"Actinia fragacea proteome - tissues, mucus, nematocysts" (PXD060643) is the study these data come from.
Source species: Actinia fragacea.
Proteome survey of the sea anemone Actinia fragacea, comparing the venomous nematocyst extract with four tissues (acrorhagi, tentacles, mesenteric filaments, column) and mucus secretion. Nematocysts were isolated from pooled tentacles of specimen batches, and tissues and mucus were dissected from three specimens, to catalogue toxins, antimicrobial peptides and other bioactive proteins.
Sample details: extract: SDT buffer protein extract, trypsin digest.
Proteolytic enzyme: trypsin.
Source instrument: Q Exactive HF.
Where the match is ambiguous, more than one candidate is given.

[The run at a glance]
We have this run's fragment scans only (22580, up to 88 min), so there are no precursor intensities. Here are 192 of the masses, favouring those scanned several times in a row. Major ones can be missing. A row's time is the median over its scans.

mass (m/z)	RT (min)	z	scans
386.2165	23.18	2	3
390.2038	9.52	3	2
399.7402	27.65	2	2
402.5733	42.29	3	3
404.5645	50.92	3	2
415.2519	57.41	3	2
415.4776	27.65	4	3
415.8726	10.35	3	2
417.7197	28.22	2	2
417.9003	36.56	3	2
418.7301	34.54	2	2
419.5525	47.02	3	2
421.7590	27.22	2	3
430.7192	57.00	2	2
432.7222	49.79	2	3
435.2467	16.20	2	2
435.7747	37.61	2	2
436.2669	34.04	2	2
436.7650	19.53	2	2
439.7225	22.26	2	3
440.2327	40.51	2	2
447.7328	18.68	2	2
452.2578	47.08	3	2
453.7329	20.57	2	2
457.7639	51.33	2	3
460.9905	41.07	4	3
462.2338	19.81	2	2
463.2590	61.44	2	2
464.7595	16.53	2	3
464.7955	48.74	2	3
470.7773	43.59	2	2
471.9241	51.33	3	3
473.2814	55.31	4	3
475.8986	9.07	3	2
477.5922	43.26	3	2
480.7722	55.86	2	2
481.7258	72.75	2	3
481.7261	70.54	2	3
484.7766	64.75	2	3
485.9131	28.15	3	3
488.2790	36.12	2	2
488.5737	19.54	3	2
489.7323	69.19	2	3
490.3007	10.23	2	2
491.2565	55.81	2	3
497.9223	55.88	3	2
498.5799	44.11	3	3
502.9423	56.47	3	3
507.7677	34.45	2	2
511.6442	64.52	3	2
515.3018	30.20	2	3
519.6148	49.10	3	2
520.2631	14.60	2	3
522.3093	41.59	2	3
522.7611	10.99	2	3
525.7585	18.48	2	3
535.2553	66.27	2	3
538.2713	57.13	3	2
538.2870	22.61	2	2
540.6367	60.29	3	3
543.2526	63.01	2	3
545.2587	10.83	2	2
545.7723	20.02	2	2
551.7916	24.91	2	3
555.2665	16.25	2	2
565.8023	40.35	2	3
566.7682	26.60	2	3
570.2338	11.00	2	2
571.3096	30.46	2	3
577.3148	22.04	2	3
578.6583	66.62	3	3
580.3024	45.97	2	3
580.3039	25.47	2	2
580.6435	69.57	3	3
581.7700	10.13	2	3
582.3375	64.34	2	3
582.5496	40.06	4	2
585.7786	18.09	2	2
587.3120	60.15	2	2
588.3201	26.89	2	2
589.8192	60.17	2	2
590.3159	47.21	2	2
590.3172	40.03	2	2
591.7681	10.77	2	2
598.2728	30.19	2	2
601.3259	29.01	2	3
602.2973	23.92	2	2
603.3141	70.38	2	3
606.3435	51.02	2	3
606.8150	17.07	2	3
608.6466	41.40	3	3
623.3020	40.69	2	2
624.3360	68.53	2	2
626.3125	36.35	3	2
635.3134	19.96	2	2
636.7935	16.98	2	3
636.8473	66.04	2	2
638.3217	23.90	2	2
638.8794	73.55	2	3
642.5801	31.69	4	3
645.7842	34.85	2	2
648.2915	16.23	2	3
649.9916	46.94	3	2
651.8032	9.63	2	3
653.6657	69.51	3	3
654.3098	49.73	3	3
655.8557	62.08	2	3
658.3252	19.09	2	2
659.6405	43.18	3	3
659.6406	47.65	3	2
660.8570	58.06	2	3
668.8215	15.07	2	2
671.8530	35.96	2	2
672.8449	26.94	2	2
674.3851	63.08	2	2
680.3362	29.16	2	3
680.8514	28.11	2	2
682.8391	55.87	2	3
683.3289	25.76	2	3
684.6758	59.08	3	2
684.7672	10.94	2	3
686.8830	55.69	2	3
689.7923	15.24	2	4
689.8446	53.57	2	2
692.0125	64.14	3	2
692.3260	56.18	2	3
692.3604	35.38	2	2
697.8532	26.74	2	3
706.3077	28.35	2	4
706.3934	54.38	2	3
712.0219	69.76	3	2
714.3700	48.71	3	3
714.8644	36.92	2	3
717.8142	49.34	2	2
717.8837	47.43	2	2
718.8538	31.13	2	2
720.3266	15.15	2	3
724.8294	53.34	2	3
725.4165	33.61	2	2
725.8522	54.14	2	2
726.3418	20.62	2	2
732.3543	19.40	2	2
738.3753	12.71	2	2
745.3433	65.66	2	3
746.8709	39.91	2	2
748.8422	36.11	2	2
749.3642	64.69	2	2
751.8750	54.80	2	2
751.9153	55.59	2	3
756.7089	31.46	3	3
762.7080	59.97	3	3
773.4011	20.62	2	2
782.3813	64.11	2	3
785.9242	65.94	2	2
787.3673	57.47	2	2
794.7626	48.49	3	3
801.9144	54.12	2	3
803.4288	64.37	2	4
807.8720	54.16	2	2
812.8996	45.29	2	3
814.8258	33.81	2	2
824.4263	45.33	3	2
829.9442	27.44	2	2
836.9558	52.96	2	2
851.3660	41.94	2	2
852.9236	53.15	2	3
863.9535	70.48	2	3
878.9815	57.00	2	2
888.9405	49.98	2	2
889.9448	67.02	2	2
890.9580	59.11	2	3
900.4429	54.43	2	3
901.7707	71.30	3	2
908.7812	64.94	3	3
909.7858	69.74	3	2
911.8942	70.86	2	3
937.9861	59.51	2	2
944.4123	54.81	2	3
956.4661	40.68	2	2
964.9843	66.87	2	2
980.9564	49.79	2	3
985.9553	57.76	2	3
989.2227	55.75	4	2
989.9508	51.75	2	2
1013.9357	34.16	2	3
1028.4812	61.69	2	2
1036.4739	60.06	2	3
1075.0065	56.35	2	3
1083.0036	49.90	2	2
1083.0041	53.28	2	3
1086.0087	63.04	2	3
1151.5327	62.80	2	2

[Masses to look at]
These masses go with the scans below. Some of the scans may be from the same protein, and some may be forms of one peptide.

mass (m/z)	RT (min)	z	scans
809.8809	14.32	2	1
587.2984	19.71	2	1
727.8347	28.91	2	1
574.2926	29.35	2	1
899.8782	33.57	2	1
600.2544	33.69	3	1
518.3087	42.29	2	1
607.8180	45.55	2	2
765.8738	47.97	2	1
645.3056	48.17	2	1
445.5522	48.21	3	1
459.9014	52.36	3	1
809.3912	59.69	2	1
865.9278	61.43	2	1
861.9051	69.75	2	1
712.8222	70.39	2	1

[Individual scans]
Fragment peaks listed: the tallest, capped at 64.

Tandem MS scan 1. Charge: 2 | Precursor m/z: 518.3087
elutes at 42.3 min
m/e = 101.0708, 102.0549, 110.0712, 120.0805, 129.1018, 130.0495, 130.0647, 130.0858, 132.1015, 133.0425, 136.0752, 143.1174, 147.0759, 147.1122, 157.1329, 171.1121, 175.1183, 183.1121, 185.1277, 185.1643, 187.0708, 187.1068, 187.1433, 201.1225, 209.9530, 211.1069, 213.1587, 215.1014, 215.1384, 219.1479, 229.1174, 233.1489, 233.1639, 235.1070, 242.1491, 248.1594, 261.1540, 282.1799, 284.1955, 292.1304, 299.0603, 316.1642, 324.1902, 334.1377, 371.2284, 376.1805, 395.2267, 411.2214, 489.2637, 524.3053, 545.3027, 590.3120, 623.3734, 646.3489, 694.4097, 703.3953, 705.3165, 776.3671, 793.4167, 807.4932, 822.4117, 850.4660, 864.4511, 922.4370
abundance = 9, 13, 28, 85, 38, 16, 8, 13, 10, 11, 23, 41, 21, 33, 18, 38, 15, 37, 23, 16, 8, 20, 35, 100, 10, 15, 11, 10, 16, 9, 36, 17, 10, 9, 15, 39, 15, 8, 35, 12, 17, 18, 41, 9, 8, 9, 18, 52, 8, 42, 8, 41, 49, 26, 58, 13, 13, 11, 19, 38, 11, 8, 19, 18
Ion assignments:
| m/z | ion |
|---|---|
| 102.0549 | a1 |
| 129.1018 | y1-18 |
| 130.0858 | y1-17 |
| 136.0752 | imm(Y) |
| 147.1122 | y1 |
| 201.1225 | a2 |
| 211.1069 | b2-18 |
| 229.1174 | b2 |
| 248.1594 | y2 |
| 284.1955 | internal VLA |
| 324.1902 | b3-18 |
| 395.2267 | b4-18 |
| 411.2214 | y3 |
| 524.3053 | y4 |
| 623.3734 | y5 |
| 694.4097 | y6 |
| 807.4932 | y7 |
Top candidate: EVLAVIYTK - 0.99
Source protein: Spectrin beta chain (LOC116290061, A0A6P8HCV3, Actinia tenebrosa)

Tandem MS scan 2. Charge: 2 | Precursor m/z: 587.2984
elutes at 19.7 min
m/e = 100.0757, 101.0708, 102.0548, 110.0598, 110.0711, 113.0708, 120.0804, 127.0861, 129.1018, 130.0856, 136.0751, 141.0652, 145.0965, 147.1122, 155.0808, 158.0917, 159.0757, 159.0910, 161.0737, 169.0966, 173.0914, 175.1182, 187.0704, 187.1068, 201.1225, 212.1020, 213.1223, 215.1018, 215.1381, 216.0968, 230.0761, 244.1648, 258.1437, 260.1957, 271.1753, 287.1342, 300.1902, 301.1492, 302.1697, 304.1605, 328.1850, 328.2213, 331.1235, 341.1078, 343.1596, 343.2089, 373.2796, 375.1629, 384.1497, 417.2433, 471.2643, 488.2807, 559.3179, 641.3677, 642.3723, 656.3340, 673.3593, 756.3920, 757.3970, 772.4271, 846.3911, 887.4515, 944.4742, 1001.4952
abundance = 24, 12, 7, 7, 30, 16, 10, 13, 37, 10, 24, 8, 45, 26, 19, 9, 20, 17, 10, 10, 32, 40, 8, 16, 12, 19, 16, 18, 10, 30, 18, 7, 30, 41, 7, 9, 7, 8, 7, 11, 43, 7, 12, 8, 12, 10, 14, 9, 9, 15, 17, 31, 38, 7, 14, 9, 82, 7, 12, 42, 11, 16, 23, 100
Ion assignments:
| m/z | ion |
|---|---|
| 102.0548 | imm(E) |
| 141.0652 | internal TG-18 |
| 145.0965 | a2 |
| 155.0808 | b2-18 |
| 158.0917 | y1-17 |
| 159.0757 | internal TG |
| 173.0914 | b2 |
| 175.1182 | y1 |
| 187.1068 | internal DV-28 |
| 212.1020 | b3-18 |
| 215.1018 | internal DV |
| 216.0968 | internal TGG |
| 230.0761 | internal GGD |
| 287.1342 | b4 |
| 304.1605 | y2 |
| 331.1235 | internal TGGD |
| 384.1497 | b5-18 |
| 417.2433 | y3 |
| 488.2807 | y4 |
| 559.3179 | y5 |
| 656.3340 | y6-17 |
| 673.3593 | y6 |
| 772.4271 | y7 |
| 887.4515 | y8 |
| 944.4742 | y9 |
| 1001.4952 | y10 |
Top candidate: ATGGDVNAAIER - 0.99
Source protein: Ubiquilin (LOC116300096, A0A6P8IDY6, Actinia tenebrosa)

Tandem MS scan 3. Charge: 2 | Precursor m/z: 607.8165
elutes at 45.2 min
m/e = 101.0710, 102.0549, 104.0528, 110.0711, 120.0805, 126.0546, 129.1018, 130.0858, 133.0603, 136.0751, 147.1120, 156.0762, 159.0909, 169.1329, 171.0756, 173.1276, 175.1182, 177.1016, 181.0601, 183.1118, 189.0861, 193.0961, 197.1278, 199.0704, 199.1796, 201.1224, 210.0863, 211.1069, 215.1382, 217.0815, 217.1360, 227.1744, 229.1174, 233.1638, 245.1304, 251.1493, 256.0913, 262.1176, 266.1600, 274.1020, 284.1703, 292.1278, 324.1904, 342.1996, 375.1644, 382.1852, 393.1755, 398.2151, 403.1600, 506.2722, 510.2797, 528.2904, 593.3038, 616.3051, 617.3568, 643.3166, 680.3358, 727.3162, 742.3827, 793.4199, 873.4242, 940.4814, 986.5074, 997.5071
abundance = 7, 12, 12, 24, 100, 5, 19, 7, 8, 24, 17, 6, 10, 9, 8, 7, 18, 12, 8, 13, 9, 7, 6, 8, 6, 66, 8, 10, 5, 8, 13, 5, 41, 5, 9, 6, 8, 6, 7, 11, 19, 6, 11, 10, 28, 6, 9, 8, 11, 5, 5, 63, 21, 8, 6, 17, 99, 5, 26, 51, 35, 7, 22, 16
Ion assignments:
| m/z | ion |
|---|---|
| 102.0549 | a1 |
| 104.0528 | imm(M) |
| 110.0711 | imm(H) |
| 120.0805 | imm(F) |
| 129.1018 | y1-18 |
| 130.0858 | y1-17 |
| 147.1120 | y1 |
| 201.1224 | a2 |
| 211.1069 | b2-18 |
| 217.1360 | internal IM-28 |
| 229.1174 | b2 |
| 245.1304 | internal IM |
| 266.1600 | y2-18 |
| 284.1703 | y2 |
| 324.1904 | b3-18 |
| 342.1996 | b3 |
| 382.1852 | internal PFH |
| 510.2797 | y4-18 |
| 528.2904 | y4 |
| 643.3166 | y5 |
| 742.3827 | y6 |
| 873.4242 | y7 |
| 986.5074 | y8 |
Top candidate: EVIMVDPFHK - 0.99
Source protein: Ribosomal protein L15 (LOC116306391, A0A6P8J417, Actinia tenebrosa)

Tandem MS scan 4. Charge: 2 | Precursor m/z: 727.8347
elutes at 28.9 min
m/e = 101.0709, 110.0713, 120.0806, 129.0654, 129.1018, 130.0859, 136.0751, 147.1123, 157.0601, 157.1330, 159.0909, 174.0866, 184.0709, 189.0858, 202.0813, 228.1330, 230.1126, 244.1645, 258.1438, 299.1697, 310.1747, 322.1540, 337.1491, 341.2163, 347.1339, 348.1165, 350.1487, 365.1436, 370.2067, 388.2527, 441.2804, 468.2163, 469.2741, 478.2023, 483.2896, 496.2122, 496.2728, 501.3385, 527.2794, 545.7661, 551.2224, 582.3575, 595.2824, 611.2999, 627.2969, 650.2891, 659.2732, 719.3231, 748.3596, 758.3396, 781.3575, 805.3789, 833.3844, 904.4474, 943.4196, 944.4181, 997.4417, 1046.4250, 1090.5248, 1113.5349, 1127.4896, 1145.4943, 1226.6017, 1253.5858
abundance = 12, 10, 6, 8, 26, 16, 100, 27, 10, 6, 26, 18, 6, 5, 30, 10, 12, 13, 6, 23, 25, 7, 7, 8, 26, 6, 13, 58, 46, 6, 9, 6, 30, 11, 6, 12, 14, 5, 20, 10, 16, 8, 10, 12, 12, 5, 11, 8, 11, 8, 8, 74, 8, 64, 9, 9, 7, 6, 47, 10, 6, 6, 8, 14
Ion assignments:
| m/z | ion |
|---|---|
| 110.0713 | imm(H) |
| 129.1018 | y1-18 |
| 130.0859 | y1-17 |
| 136.0751 | imm(Y) |
| 147.1123 | y1 |
| 159.0909 | imm(W) |
| 174.0866 | a2 |
| 184.0709 | b2-18 |
| 202.0813 | b2 |
| 310.1747 | y2 |
| 322.1540 | internal YW-28 |
| 337.1491 | a3 |
| 347.1339 | b3-18 |
| 348.1165 | b3-17 |
| 350.1487 | internal YW |
| 365.1436 | b3 |
| 496.2728 | y4 |
| 545.7661 | y9^2 |
| 551.2224 | b4 |
| 611.2999 | y5 |
| 627.2969 | y10^2 |
| 650.2891 | b5 |
| 719.3231 | prec-17^2 |
| 748.3596 | y6 |
| 805.3789 | y7 |
| 904.4474 | y8 |
| 1046.4250 | b9 |
| 1090.5248 | y9 |
| 1127.4896 | b10-18 |
| 1145.4943 | b10 |
| 1253.5858 | y10 |
Top candidate: NSYWVGHDSVYK - 0.90
Source protein: Ribosomal protein L15 (LOC116306391, A0A6P8J417, Actinia tenebrosa)

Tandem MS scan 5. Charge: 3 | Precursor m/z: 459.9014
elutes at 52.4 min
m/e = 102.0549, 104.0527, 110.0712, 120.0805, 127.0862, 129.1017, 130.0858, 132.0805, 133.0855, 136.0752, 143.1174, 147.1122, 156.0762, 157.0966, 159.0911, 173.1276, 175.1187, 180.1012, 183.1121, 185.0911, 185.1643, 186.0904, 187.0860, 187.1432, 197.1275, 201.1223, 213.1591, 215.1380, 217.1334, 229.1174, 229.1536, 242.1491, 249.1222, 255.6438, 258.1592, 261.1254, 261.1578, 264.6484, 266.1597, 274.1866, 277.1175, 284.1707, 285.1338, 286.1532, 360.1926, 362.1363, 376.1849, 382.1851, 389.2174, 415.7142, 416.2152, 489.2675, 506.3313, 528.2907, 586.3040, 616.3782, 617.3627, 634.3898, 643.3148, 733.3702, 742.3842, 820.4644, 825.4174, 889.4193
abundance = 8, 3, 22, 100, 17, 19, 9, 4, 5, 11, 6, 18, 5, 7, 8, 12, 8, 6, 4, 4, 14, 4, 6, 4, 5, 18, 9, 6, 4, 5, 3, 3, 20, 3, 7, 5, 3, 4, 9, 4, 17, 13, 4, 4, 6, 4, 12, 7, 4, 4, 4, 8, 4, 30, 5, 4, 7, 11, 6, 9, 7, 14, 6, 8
Compared with scan 3, this peptide measures about 163.06 Da heavier. The peaks in common include scan 3's y1, y2, y4, y5 and y6.
Ion assignments:
| m/z | ion |
|---|---|
| 102.0549 | imm(E) |
| 104.0527 | imm(M) |
| 110.0712 | imm(H) |
| 120.0805 | imm(F) |
| 129.1017 | y1-18 |
| 130.0858 | y1-17 |
| 147.1122 | y1 |
| 185.1643 | internal VI-28 |
| 201.1223 | internal EV-28 |
| 213.1591 | internal VI |
| 229.1174 | internal EV |
| 249.1222 | a2 |
| 261.1254 | internal IM[Oxidation] |
| 264.6484 | y4^2 |
| 266.1597 | y2-18 |
| 277.1175 | b2 |
| 284.1707 | y2 |
| 285.1338 | internal FH |
| 360.1926 | internal VIM[Oxidation] |
| 362.1363 | internal M[Oxidation]VD |
| 376.1849 | b3 |
| 382.1851 | internal PFH |
| 489.2675 | b4 |
| 528.2907 | y4 |
| 643.3148 | y5 |
| 742.3842 | y6 |
| 825.4174 | y7-64 |
| 889.4193 | y7 |
Top candidate: FEVIM[Oxidation]VDPFHK - 0.99
Source protein: Ribosomal protein L15 (LOC116306391, A0A6P8J417, Actinia tenebrosa)

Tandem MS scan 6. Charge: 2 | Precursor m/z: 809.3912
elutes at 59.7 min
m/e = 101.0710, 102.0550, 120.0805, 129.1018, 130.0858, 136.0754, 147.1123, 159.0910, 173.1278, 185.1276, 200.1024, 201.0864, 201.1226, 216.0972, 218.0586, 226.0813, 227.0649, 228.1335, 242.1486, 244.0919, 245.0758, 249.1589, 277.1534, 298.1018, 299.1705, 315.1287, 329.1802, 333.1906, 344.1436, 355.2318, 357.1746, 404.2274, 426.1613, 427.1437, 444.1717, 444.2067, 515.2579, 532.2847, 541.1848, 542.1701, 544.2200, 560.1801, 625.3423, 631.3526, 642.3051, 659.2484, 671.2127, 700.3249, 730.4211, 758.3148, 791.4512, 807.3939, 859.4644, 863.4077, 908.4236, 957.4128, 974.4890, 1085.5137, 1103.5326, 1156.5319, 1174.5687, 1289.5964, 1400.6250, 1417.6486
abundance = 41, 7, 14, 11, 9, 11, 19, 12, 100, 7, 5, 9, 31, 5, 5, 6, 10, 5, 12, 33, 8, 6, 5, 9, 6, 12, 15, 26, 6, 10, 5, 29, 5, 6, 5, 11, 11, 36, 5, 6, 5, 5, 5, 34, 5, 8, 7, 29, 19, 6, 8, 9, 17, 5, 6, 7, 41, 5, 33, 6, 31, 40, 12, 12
Ion assignments:
| m/z | ion |
|---|---|
| 101.0710 | imm(Q) |
| 102.0550 | imm(E) |
| 129.1018 | y1-18 |
| 130.0858 | y1-17 |
| 147.1123 | y1 |
| 159.0910 | imm(W) |
| 173.1278 | a2 |
| 200.1024 | internal QA |
| 201.0864 | internal AE |
| 201.1226 | b2 |
| 216.0972 | internal QD-28 |
| 227.0649 | internal ED-18 |
| 228.1335 | internal VQ |
| 242.1486 | internal IQ |
| 244.0919 | internal QD |
| 245.0758 | internal ED |
| 299.1705 | internal VQA |
| 315.1287 | internal QDA |
| 329.1802 | b3 |
| 333.1906 | y2 |
| 344.1436 | internal DEV |
| 357.1746 | internal IQD |
| 404.2274 | y3 |
| 444.1717 | internal QDAE |
| 444.2067 | b4 |
| 515.2579 | y4-17 |
| 532.2847 | y4 |
| 631.3526 | y5 |
| 700.3249 | y12-18^2 |
| 730.4211 | y6 |
| 859.4644 | y7 |
| 974.4890 | y8 |
| 1085.5137 | y9-18 |
| 1103.5326 | y9 |
| 1174.5687 | y10 |
| 1289.5964 | y11 |
| 1400.6250 | y12-17 |
| 1417.6486 | y12 |
Top candidate: SIQDAEDEVVQAWK - 0.99
Source protein: Spectrin beta chain (LOC116290061, A0A6P8HCV3, Actinia tenebrosa)

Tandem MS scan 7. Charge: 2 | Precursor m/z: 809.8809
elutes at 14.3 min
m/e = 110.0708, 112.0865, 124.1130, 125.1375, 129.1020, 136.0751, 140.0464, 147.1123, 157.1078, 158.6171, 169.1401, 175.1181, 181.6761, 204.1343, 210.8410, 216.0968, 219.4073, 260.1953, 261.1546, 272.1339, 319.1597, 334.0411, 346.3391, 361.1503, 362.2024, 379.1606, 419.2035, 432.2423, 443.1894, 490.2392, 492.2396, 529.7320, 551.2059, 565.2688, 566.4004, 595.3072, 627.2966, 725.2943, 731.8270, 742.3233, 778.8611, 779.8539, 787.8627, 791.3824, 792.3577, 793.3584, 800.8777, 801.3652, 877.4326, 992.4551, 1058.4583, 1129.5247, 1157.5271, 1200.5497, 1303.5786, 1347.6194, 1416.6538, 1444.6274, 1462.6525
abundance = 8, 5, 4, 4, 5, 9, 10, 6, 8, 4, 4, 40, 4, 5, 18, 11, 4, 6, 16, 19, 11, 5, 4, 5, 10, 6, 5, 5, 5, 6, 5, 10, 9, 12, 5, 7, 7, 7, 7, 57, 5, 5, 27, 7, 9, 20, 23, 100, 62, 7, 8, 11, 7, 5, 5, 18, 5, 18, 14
Ion assignments:
| m/z | ion |
|---|---|
| 110.0708 | imm(H) |
| 112.0865 | imm(R-17) |
| 157.1078 | y1-18 |
| 175.1181 | y1 |
| 216.0968 | internal TN |
| 272.1339 | b2 |
| 419.2035 | b3 |
| 490.2392 | b4 |
| 529.7320 | b9^2 |
| 565.2688 | y10^2 |
| 627.2966 | b5 |
| 725.2943 | b6-17 |
| 731.8270 | y13^2 |
| 742.3233 | b6 |
| 800.8777 | prec-18^2 |
| 801.3652 | prec-17^2 |
| 877.4326 | y8 |
| 992.4551 | y9 |
| 1058.4583 | b9 |
| 1129.5247 | y10 |
| 1157.5271 | b10 |
| 1200.5497 | y11 |
| 1347.6194 | y12 |
| 1444.6274 | b13 |
| 1462.6525 | y13 |
Top candidate: RDFAHDTTNVGTER - 0.99
Source protein: Spectrin beta chain (LOC116290061, A0A6P8HCV3, Actinia tenebrosa)

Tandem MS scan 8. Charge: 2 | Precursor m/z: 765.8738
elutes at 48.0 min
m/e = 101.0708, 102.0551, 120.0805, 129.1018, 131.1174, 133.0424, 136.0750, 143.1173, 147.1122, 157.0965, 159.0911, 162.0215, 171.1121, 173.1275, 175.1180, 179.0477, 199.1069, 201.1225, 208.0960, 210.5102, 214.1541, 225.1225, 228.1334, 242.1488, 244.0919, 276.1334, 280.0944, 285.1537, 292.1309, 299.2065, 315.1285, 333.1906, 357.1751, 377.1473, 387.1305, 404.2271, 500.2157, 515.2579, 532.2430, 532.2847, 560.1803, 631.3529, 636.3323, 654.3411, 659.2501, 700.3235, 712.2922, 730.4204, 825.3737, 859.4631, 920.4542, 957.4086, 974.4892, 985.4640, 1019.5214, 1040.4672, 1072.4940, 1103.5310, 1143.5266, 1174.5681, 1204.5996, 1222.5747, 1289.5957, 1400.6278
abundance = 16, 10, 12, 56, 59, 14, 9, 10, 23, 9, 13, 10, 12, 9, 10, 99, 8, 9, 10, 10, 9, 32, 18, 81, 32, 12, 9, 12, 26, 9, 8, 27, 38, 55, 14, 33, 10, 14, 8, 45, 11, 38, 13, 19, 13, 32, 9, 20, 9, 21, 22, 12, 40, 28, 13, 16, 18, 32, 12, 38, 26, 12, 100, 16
Against scan 6, the neutral mass is about 87.03 Da lighter. Recurring here: that scan's y4, y5, y6, y7, y8, y9, y10 and y11. Shifted by that mass: that scan's b3 to 242.1488 (b2 here), b4 to 357.1751 (b3 here).
Ion assignments:
| m/z | ion |
|---|---|
| 101.0708 | imm(Q) |
| 102.0551 | imm(E) |
| 129.1018 | y1-18 |
| 147.1122 | y1 |
| 159.0911 | imm(W) |
| 214.1541 | a2 |
| 225.1225 | b2-17 |
| 228.1334 | internal VQ |
| 242.1488 | b2 |
| 244.0919 | internal QD |
| 315.1285 | internal QDA |
| 333.1906 | y2 |
| 357.1751 | b3 |
| 404.2271 | y3 |
| 515.2579 | y4-17 |
| 532.2847 | y4 |
| 631.3529 | y5 |
| 700.3235 | y12-18^2 |
| 730.4204 | y6 |
| 859.4631 | y7 |
| 974.4892 | y8 |
| 1103.5310 | y9 |
| 1174.5681 | y10 |
| 1289.5957 | y11 |
| 1400.6278 | y12-17 |
Top candidate: IQDAEDEVVQAWK - 0.99
Source protein: Spectrin beta chain (LOC116290061, A0A6P8HCV3, Actinia tenebrosa)

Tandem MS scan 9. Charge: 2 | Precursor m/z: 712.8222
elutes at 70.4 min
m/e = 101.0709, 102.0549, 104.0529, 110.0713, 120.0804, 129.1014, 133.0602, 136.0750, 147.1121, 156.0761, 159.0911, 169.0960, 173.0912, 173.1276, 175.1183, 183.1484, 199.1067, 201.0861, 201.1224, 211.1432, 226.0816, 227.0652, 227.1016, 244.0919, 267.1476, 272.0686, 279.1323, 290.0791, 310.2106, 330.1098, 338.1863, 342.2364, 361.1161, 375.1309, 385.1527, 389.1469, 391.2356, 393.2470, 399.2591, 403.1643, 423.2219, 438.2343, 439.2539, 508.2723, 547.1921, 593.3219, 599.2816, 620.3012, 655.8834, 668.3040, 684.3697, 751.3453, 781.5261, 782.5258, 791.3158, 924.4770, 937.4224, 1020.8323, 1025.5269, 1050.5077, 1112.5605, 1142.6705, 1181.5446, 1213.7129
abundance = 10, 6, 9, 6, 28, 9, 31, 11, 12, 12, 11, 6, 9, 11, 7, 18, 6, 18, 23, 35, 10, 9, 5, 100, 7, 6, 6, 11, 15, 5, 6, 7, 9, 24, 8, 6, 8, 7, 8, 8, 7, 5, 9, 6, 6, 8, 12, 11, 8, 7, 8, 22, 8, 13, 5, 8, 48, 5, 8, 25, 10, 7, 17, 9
Ion assignments:
| m/z | ion |
|---|---|
| 101.0709 | imm(Q) |
| 104.0529 | imm(M) |
| 129.1014 | y1-18 |
| 147.1121 | y1 |
| 159.0911 | imm(W) |
| 226.0816 | b2-18 |
| 227.0652 | b2-17 |
| 244.0919 | b2 |
| 361.1161 | internal MND |
| 375.1309 | b3 |
| 391.2356 | y3 |
| 547.1921 | internal WMND |
| 620.3012 | y5 |
| 751.3453 | y6 |
| 937.4224 | y7 |
| 1050.5077 | y8 |
| 1181.5446 | y9 |
Top candidate: DQMLWMNDMLK - 0.99
Source protein: Spectrin beta chain (LOC116290061, A0A6P8HCV3, Actinia tenebrosa)

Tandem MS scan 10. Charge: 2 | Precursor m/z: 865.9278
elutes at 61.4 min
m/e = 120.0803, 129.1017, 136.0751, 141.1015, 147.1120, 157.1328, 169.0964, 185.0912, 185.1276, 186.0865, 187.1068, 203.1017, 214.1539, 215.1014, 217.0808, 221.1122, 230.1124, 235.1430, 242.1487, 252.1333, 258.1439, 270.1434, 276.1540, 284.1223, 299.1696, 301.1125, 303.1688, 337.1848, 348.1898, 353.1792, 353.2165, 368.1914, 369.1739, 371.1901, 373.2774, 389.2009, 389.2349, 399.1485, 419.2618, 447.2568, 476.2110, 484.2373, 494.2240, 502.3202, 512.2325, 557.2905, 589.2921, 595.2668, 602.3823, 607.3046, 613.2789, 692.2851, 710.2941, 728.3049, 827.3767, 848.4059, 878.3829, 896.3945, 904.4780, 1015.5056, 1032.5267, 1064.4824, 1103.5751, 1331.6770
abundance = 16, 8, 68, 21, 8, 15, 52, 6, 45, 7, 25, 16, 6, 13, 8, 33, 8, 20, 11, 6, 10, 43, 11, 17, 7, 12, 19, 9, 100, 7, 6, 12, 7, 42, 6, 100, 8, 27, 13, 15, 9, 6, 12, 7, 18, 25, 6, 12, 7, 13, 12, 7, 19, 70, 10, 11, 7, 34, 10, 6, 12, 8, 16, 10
Ion assignments:
| m/z | ion |
|---|---|
| 129.1017 | y1-18 |
| 147.1120 | y1 |
| 187.1068 | a2 |
| 215.1014 | b2 |
| 258.1439 | y2-18 |
| 276.1540 | y2 |
| 389.2349 | y3 |
| 502.3202 | y4 |
| 827.3767 | b8 |
| 904.4780 | y7 |
| 1015.5056 | y8-17 |
| 1032.5267 | y8 |
| 1103.5751 | y9 |
| 1331.6770 | y11 |
Top candidate: DVGQDLAQC[Carbamidomethyl]ELLIEK - 0.90
Source protein: Spectrin beta chain (LOC116290061, A0A6P8HCV3, Actinia tenebrosa)

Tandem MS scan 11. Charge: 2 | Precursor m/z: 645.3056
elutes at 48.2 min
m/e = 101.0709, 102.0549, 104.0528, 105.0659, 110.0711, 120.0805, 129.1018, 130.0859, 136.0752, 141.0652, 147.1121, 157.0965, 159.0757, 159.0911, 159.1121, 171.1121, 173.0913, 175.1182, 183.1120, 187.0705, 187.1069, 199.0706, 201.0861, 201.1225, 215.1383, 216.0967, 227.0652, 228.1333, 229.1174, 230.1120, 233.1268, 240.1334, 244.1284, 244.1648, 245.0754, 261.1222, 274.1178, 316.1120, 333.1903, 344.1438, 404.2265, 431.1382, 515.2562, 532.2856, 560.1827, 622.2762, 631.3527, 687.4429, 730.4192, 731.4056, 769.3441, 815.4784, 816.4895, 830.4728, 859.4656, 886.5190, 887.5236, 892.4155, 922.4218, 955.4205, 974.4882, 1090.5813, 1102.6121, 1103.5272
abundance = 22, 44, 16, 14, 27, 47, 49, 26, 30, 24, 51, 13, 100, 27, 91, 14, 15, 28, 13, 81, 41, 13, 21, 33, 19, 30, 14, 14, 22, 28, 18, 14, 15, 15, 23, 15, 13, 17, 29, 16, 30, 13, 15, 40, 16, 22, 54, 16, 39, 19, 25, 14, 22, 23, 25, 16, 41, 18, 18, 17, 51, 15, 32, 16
Compared with scan 8, the neutral mass is about 241.14 Da lighter. Recurring here: that scan's y2, y3, y4, y5, y6, y7, y8 and y9.
Ion assignments:
| m/z | ion |
|---|---|
| 101.0709 | imm(Q) |
| 102.0549 | imm(E) |
| 129.1018 | y1-18 |
| 130.0859 | y1-17 |
| 147.1121 | y1 |
| 159.0757 | a2 |
| 159.0911 | imm(W) |
| 187.0705 | b2 |
| 316.1120 | b3 |
| 333.1903 | y2 |
| 344.1438 | internal DEV |
| 404.2265 | y3 |
| 431.1382 | b4 |
| 515.2562 | y4-17 |
| 532.2856 | y4 |
| 560.1827 | b5 |
| 631.3527 | y5 |
| 730.4192 | y6 |
| 859.4656 | y7 |
| 974.4882 | y8 |
| 1103.5272 | y9 |
Top candidate: DAEDEVVQAWK - 0.99
Source protein: Spectrin beta chain (LOC116290061, A0A6P8HCV3, Actinia tenebrosa)

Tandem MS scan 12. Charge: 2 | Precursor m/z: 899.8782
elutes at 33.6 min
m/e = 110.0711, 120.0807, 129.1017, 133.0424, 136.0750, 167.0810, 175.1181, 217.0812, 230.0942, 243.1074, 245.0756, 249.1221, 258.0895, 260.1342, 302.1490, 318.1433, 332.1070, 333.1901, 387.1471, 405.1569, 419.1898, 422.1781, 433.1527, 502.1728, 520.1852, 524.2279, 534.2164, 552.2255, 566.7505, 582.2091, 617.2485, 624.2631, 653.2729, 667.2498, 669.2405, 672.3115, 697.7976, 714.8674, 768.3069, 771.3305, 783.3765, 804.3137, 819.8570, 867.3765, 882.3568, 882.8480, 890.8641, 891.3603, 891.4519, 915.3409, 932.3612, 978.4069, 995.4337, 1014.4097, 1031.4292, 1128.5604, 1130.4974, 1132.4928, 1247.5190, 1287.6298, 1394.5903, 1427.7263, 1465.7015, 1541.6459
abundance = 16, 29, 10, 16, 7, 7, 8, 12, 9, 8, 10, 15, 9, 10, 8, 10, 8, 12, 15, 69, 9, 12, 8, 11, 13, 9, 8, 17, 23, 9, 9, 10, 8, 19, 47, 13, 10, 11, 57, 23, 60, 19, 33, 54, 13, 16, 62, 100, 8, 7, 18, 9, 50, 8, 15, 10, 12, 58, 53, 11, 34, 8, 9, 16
Ion assignments:
| m/z | ion |
|---|---|
| 110.0711 | imm(H) |
| 120.0807 | imm(F) |
| 133.0424 | a1 |
| 175.1181 | y1 |
| 230.0942 | a2 |
| 258.0895 | b2 |
| 387.1471 | b3-18 |
| 405.1569 | b3 |
| 422.1781 | y3 |
| 524.2279 | a4 |
| 534.2164 | b4-18 |
| 552.2255 | b4 |
| 566.7505 | y9^2 |
| 582.2091 | y4 |
| 624.2631 | y10^2 |
| 667.2498 | b5 |
| 669.2405 | y5 |
| 697.7976 | y11^2 |
| 768.3069 | y6 |
| 771.3305 | y12^2 |
| 804.3137 | b6 |
| 819.8570 | y13^2 |
| 867.3765 | y7 |
| 890.8641 | prec-18^2 |
| 891.3603 | prec-17^2 |
| 915.3409 | b7-17 |
| 932.3612 | b7 |
| 978.4069 | y8-17 |
| 995.4337 | y8 |
| 1014.4097 | b8-17 |
| 1031.4292 | b8 |
| 1130.4974 | b9 |
| 1132.4928 | y9 |
| 1247.5190 | y10 |
| 1394.5903 | y11 |
| 1541.6459 | y12 |
Top candidate: C[Carbamidomethyl]PFFDHQVVSC[Carbamidomethyl]SC[Carbamidomethyl]R - 0.99
Source protein: Macrophage scavenger receptor types I and II-like (LOC116295359, A0A6P8HUD5, Actinia tenebrosa)

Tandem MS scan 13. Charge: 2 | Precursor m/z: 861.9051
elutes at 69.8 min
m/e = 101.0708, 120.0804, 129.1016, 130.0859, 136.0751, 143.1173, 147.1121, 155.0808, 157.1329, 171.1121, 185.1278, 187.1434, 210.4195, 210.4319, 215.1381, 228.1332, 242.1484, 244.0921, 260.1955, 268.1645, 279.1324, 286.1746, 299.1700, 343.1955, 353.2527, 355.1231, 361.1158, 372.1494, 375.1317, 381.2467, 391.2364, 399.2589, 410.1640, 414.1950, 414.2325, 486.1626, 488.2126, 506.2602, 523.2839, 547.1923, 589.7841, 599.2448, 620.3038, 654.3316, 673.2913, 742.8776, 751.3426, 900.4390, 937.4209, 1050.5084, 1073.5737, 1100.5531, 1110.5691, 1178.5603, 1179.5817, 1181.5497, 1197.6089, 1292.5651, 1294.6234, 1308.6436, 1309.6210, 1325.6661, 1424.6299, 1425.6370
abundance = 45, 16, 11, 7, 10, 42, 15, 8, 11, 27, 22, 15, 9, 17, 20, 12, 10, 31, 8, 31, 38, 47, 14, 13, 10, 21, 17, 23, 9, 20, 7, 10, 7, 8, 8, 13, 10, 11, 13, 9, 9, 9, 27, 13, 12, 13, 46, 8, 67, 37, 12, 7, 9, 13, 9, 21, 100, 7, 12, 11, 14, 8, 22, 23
Against scan 9, this peptide measures about 298.17 Da heavier. Recurring here: that scan's y1, y3, y5, y6, y7, y8 and y9. Shifted by that mass: that scan's b3 to 673.2913 (b6 here).
Ion assignments:
| m/z | ion |
|---|---|
| 101.0708 | imm(Q) |
| 129.1016 | y1-18 |
| 130.0859 | y1-17 |
| 143.1173 | a2 |
| 147.1121 | y1 |
| 171.1121 | b2 |
| 260.1955 | y2 |
| 299.1700 | b3 |
| 361.1158 | internal MND |
| 372.1494 | internal QDQ |
| 375.1317 | internal DQM |
| 391.2364 | y3 |
| 414.1950 | b4 |
| 488.2126 | internal DQML |
| 506.2602 | y4 |
| 547.1923 | internal WMND |
| 620.3038 | y5 |
| 673.2913 | b6 |
| 751.3426 | y6 |
| 937.4209 | y7 |
| 1050.5084 | y8 |
| 1181.5497 | y9 |
| 1292.5651 | y10-17 |
| 1424.6299 | y11 |
| 1425.6370 | y11+i |
Top candidate: AVQDQMLWMNDMLK - 0.99
Source protein: Spectrin beta chain (LOC116290061, A0A6P8HCV3, Actinia tenebrosa)

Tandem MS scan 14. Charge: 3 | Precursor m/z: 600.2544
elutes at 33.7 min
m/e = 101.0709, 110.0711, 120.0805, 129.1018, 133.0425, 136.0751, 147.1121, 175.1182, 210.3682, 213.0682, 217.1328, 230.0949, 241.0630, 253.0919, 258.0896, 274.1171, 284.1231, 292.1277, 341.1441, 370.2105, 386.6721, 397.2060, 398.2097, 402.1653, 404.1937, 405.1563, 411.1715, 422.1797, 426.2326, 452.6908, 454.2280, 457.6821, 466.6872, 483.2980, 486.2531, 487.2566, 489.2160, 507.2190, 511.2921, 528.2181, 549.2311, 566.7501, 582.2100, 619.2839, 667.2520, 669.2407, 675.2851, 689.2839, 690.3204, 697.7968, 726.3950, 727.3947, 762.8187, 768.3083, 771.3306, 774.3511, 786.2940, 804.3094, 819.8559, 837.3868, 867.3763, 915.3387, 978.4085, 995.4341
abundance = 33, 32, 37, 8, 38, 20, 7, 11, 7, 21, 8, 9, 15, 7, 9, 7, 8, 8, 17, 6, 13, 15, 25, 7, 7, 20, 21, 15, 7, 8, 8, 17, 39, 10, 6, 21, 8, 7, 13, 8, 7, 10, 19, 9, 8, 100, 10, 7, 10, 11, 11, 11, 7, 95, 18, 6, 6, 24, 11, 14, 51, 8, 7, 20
The same neutral mass as scan 12, at another charge and at about the same time. The peaks in common include that scan's y5, y6, y7, y8, y9^2, y11^2, y12^2 and y13^2.
Ion assignments:
| m/z | ion |
|---|---|
| 101.0709 | imm(Q) |
| 110.0711 | imm(H) |
| 120.0805 | imm(F) |
| 133.0425 | a1 |
| 175.1182 | y1 |
| 230.0949 | a2 |
| 253.0919 | internal DH |
| 258.0896 | b2 |
| 405.1563 | b3 |
| 422.1797 | y3 |
| 457.6821 | b7-18^2 |
| 466.6872 | b7^2 |
| 489.2160 | y8-18^2 |
| 507.2190 | b8-18^2 |
| 528.2181 | internal FDHQ |
| 566.7501 | y9^2 |
| 582.2100 | y4 |
| 667.2520 | b5 |
| 669.2407 | y5 |
| 689.2839 | b11^2 |
| 697.7968 | y11^2 |
| 762.8187 | y12-17^2 |
| 768.3083 | y6 |
| 771.3306 | y12^2 |
| 786.2940 | b6-18 |
| 804.3094 | b6 |
| 819.8559 | y13^2 |
| 867.3763 | y7 |
| 915.3387 | b7-17 |
| 978.4085 | y8-17 |
| 995.4341 | y8 |
Top candidate: C[Carbamidomethyl]PFFDHQVVSC[Carbamidomethyl]SC[Carbamidomethyl]R - 0.99
Source protein: Macrophage scavenger receptor types I and II-like (LOC116295359, A0A6P8HUD5, Actinia tenebrosa)

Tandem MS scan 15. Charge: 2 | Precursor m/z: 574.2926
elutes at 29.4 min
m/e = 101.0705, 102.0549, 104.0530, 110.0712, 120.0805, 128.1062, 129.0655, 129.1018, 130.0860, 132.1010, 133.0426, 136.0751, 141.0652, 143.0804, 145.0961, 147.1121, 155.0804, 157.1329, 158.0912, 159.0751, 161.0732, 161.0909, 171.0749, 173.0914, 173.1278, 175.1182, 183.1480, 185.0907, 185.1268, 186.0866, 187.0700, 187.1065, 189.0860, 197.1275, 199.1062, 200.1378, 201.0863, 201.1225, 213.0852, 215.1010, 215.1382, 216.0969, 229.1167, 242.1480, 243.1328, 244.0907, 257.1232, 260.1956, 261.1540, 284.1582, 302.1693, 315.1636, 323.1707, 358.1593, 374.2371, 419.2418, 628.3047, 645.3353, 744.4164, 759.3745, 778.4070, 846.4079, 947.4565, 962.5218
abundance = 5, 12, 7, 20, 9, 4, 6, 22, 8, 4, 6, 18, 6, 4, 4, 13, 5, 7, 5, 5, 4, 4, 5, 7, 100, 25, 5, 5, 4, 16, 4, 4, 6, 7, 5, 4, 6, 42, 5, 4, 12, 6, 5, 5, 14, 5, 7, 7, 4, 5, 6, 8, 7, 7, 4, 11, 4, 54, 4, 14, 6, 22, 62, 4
Ion assignments:
| m/z | ion |
|---|---|
| 102.0549 | imm(E) |
| 104.0530 | imm(M) |
| 158.0912 | y1-17 |
| 161.0909 | internal TS-28 |
| 171.0749 | internal TS-18 |
| 173.1278 | a2 |
| 175.1182 | y1 |
| 189.0860 | internal TS |
| 197.1275 | internal IT-18 |
| 201.1225 | b2 |
| 215.1382 | internal IT |
| 243.1328 | internal EL |
| 284.1582 | b3-18 |
| 302.1693 | b3 |
| 323.1707 | y5^2 |
| 419.2418 | y3 |
| 628.3047 | y5-17 |
| 645.3353 | y5 |
| 759.3745 | y6 |
| 846.4079 | y7 |
| 947.4565 | y8 |
Top candidate: SITSNPELMR - 0.99
Source protein: Ubiquilin (LOC116300096, A0A6P8IDY6, Actinia tenebrosa)

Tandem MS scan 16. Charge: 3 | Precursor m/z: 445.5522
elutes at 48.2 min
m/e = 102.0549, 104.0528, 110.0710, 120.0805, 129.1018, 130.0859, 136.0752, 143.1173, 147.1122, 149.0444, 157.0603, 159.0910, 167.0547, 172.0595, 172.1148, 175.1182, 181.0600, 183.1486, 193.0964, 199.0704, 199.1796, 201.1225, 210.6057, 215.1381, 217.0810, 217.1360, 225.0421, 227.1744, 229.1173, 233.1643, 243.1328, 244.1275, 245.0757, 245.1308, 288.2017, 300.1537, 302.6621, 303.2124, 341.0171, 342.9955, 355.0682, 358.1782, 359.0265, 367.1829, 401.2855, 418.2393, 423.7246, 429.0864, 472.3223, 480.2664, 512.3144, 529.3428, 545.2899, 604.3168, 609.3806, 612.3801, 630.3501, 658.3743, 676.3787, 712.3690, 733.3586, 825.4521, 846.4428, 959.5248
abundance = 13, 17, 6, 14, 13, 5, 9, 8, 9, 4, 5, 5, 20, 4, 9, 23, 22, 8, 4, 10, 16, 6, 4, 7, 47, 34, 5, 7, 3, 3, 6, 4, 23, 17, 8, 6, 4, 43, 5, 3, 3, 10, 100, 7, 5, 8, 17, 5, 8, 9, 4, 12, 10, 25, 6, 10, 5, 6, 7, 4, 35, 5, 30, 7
Ion assignments:
| m/z | ion |
|---|---|
| 102.0549 | imm(E) |
| 104.0528 | imm(M) |
| 159.0910 | imm(W) |
| 175.1182 | y1 |
| 217.0810 | a2 |
| 245.0757 | b2 |
| 302.6621 | y4^2 |
| 303.2124 | y2 |
| 358.1782 | y5-18^2 |
| 367.1829 | y5^2 |
| 418.2393 | y3 |
| 423.7246 | y6^2 |
| 480.2664 | y7^2 |
| 604.3168 | y4 |
| 733.3586 | y5 |
| 846.4428 | y6 |
| 959.5248 | y7 |
Top candidate: DEMLLEWDKR - 0.99
Source protein: Spectrin beta chain (LOC116290061, A0A6P8HCV3, Actinia tenebrosa)

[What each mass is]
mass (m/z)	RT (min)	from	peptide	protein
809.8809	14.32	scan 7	RDFAHDTTNVGTER	Spectrin beta chain (A0A6P8HCV3)
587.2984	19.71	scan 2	ATGGDVNAAIER	Ubiquilin (A0A6P8IDY6)
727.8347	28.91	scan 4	NSYWVGHDSVYK	Ribosomal protein L15 (A0A6P8J417)
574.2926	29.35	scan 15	SITSNPELMR	Ubiquilin (A0A6P8IDY6)
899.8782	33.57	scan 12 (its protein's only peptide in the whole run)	C[Carbamidomethyl]PFFDHQVVSC[Carbamidomethyl]SC[Carbamidomethyl]R	Macrophage scavenger receptor types I and II-like (A0A6P8HUD5) (rests on one peptide)
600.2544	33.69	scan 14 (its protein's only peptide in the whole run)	C[Carbamidomethyl]PFFDHQVVSC[Carbamidomethyl]SC[Carbamidomethyl]R	Macrophage scavenger receptor types I and II-like (A0A6P8HUD5) (rests on one peptide)
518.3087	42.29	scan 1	EVLAVIYTK	Spectrin beta chain (A0A6P8HCV3)
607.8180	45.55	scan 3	EVIMVDPFHK	Ribosomal protein L15 (A0A6P8J417)
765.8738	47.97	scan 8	IQDAEDEVVQAWK	Spectrin beta chain (A0A6P8HCV3)
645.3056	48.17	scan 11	DAEDEVVQAWK	Spectrin beta chain (A0A6P8HCV3)
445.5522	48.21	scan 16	DEMLLEWDKR	Spectrin beta chain (A0A6P8HCV3)
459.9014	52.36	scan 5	FEVIM[Oxidation]VDPFHK	Ribosomal protein L15 (A0A6P8J417)
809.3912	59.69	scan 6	SIQDAEDEVVQAWK	Spectrin beta chain (A0A6P8HCV3)
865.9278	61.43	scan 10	DVGQDLAQC[Carbamidomethyl]ELLIEK	Spectrin beta chain (A0A6P8HCV3)
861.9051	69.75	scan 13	AVQDQMLWMNDMLK	Spectrin beta chain (A0A6P8HCV3)
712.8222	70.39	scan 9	DQMLWMNDMLK	Spectrin beta chain (A0A6P8HCV3)

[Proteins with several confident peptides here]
- Scans 1, 6, 7, 8, 9, 10, 11, 13 and 16: 9 peptides of Spectrin beta chain (LOC116290061, A0A6P8HCV3, Actinia tenebrosa). These scans cover residues 1770-1784, 1786-1799, 1861-1869, 1926-1939, 1964-1977 and 2045-2054 of its 2363 residues.
- Scans 2 and 15: 2 peptides of Ubiquilin (LOC116300096, A0A6P8IDY6, Actinia tenebrosa). These scans cover residues 169-178 and 572-583 of its 586 residues.
- Scans 3, 4 and 5: 3 peptides of Ribosomal protein L15 (LOC116306391, A0A6P8J417, Actinia tenebrosa). These scans cover residues 149-160 and 162-172 of its 236 residues.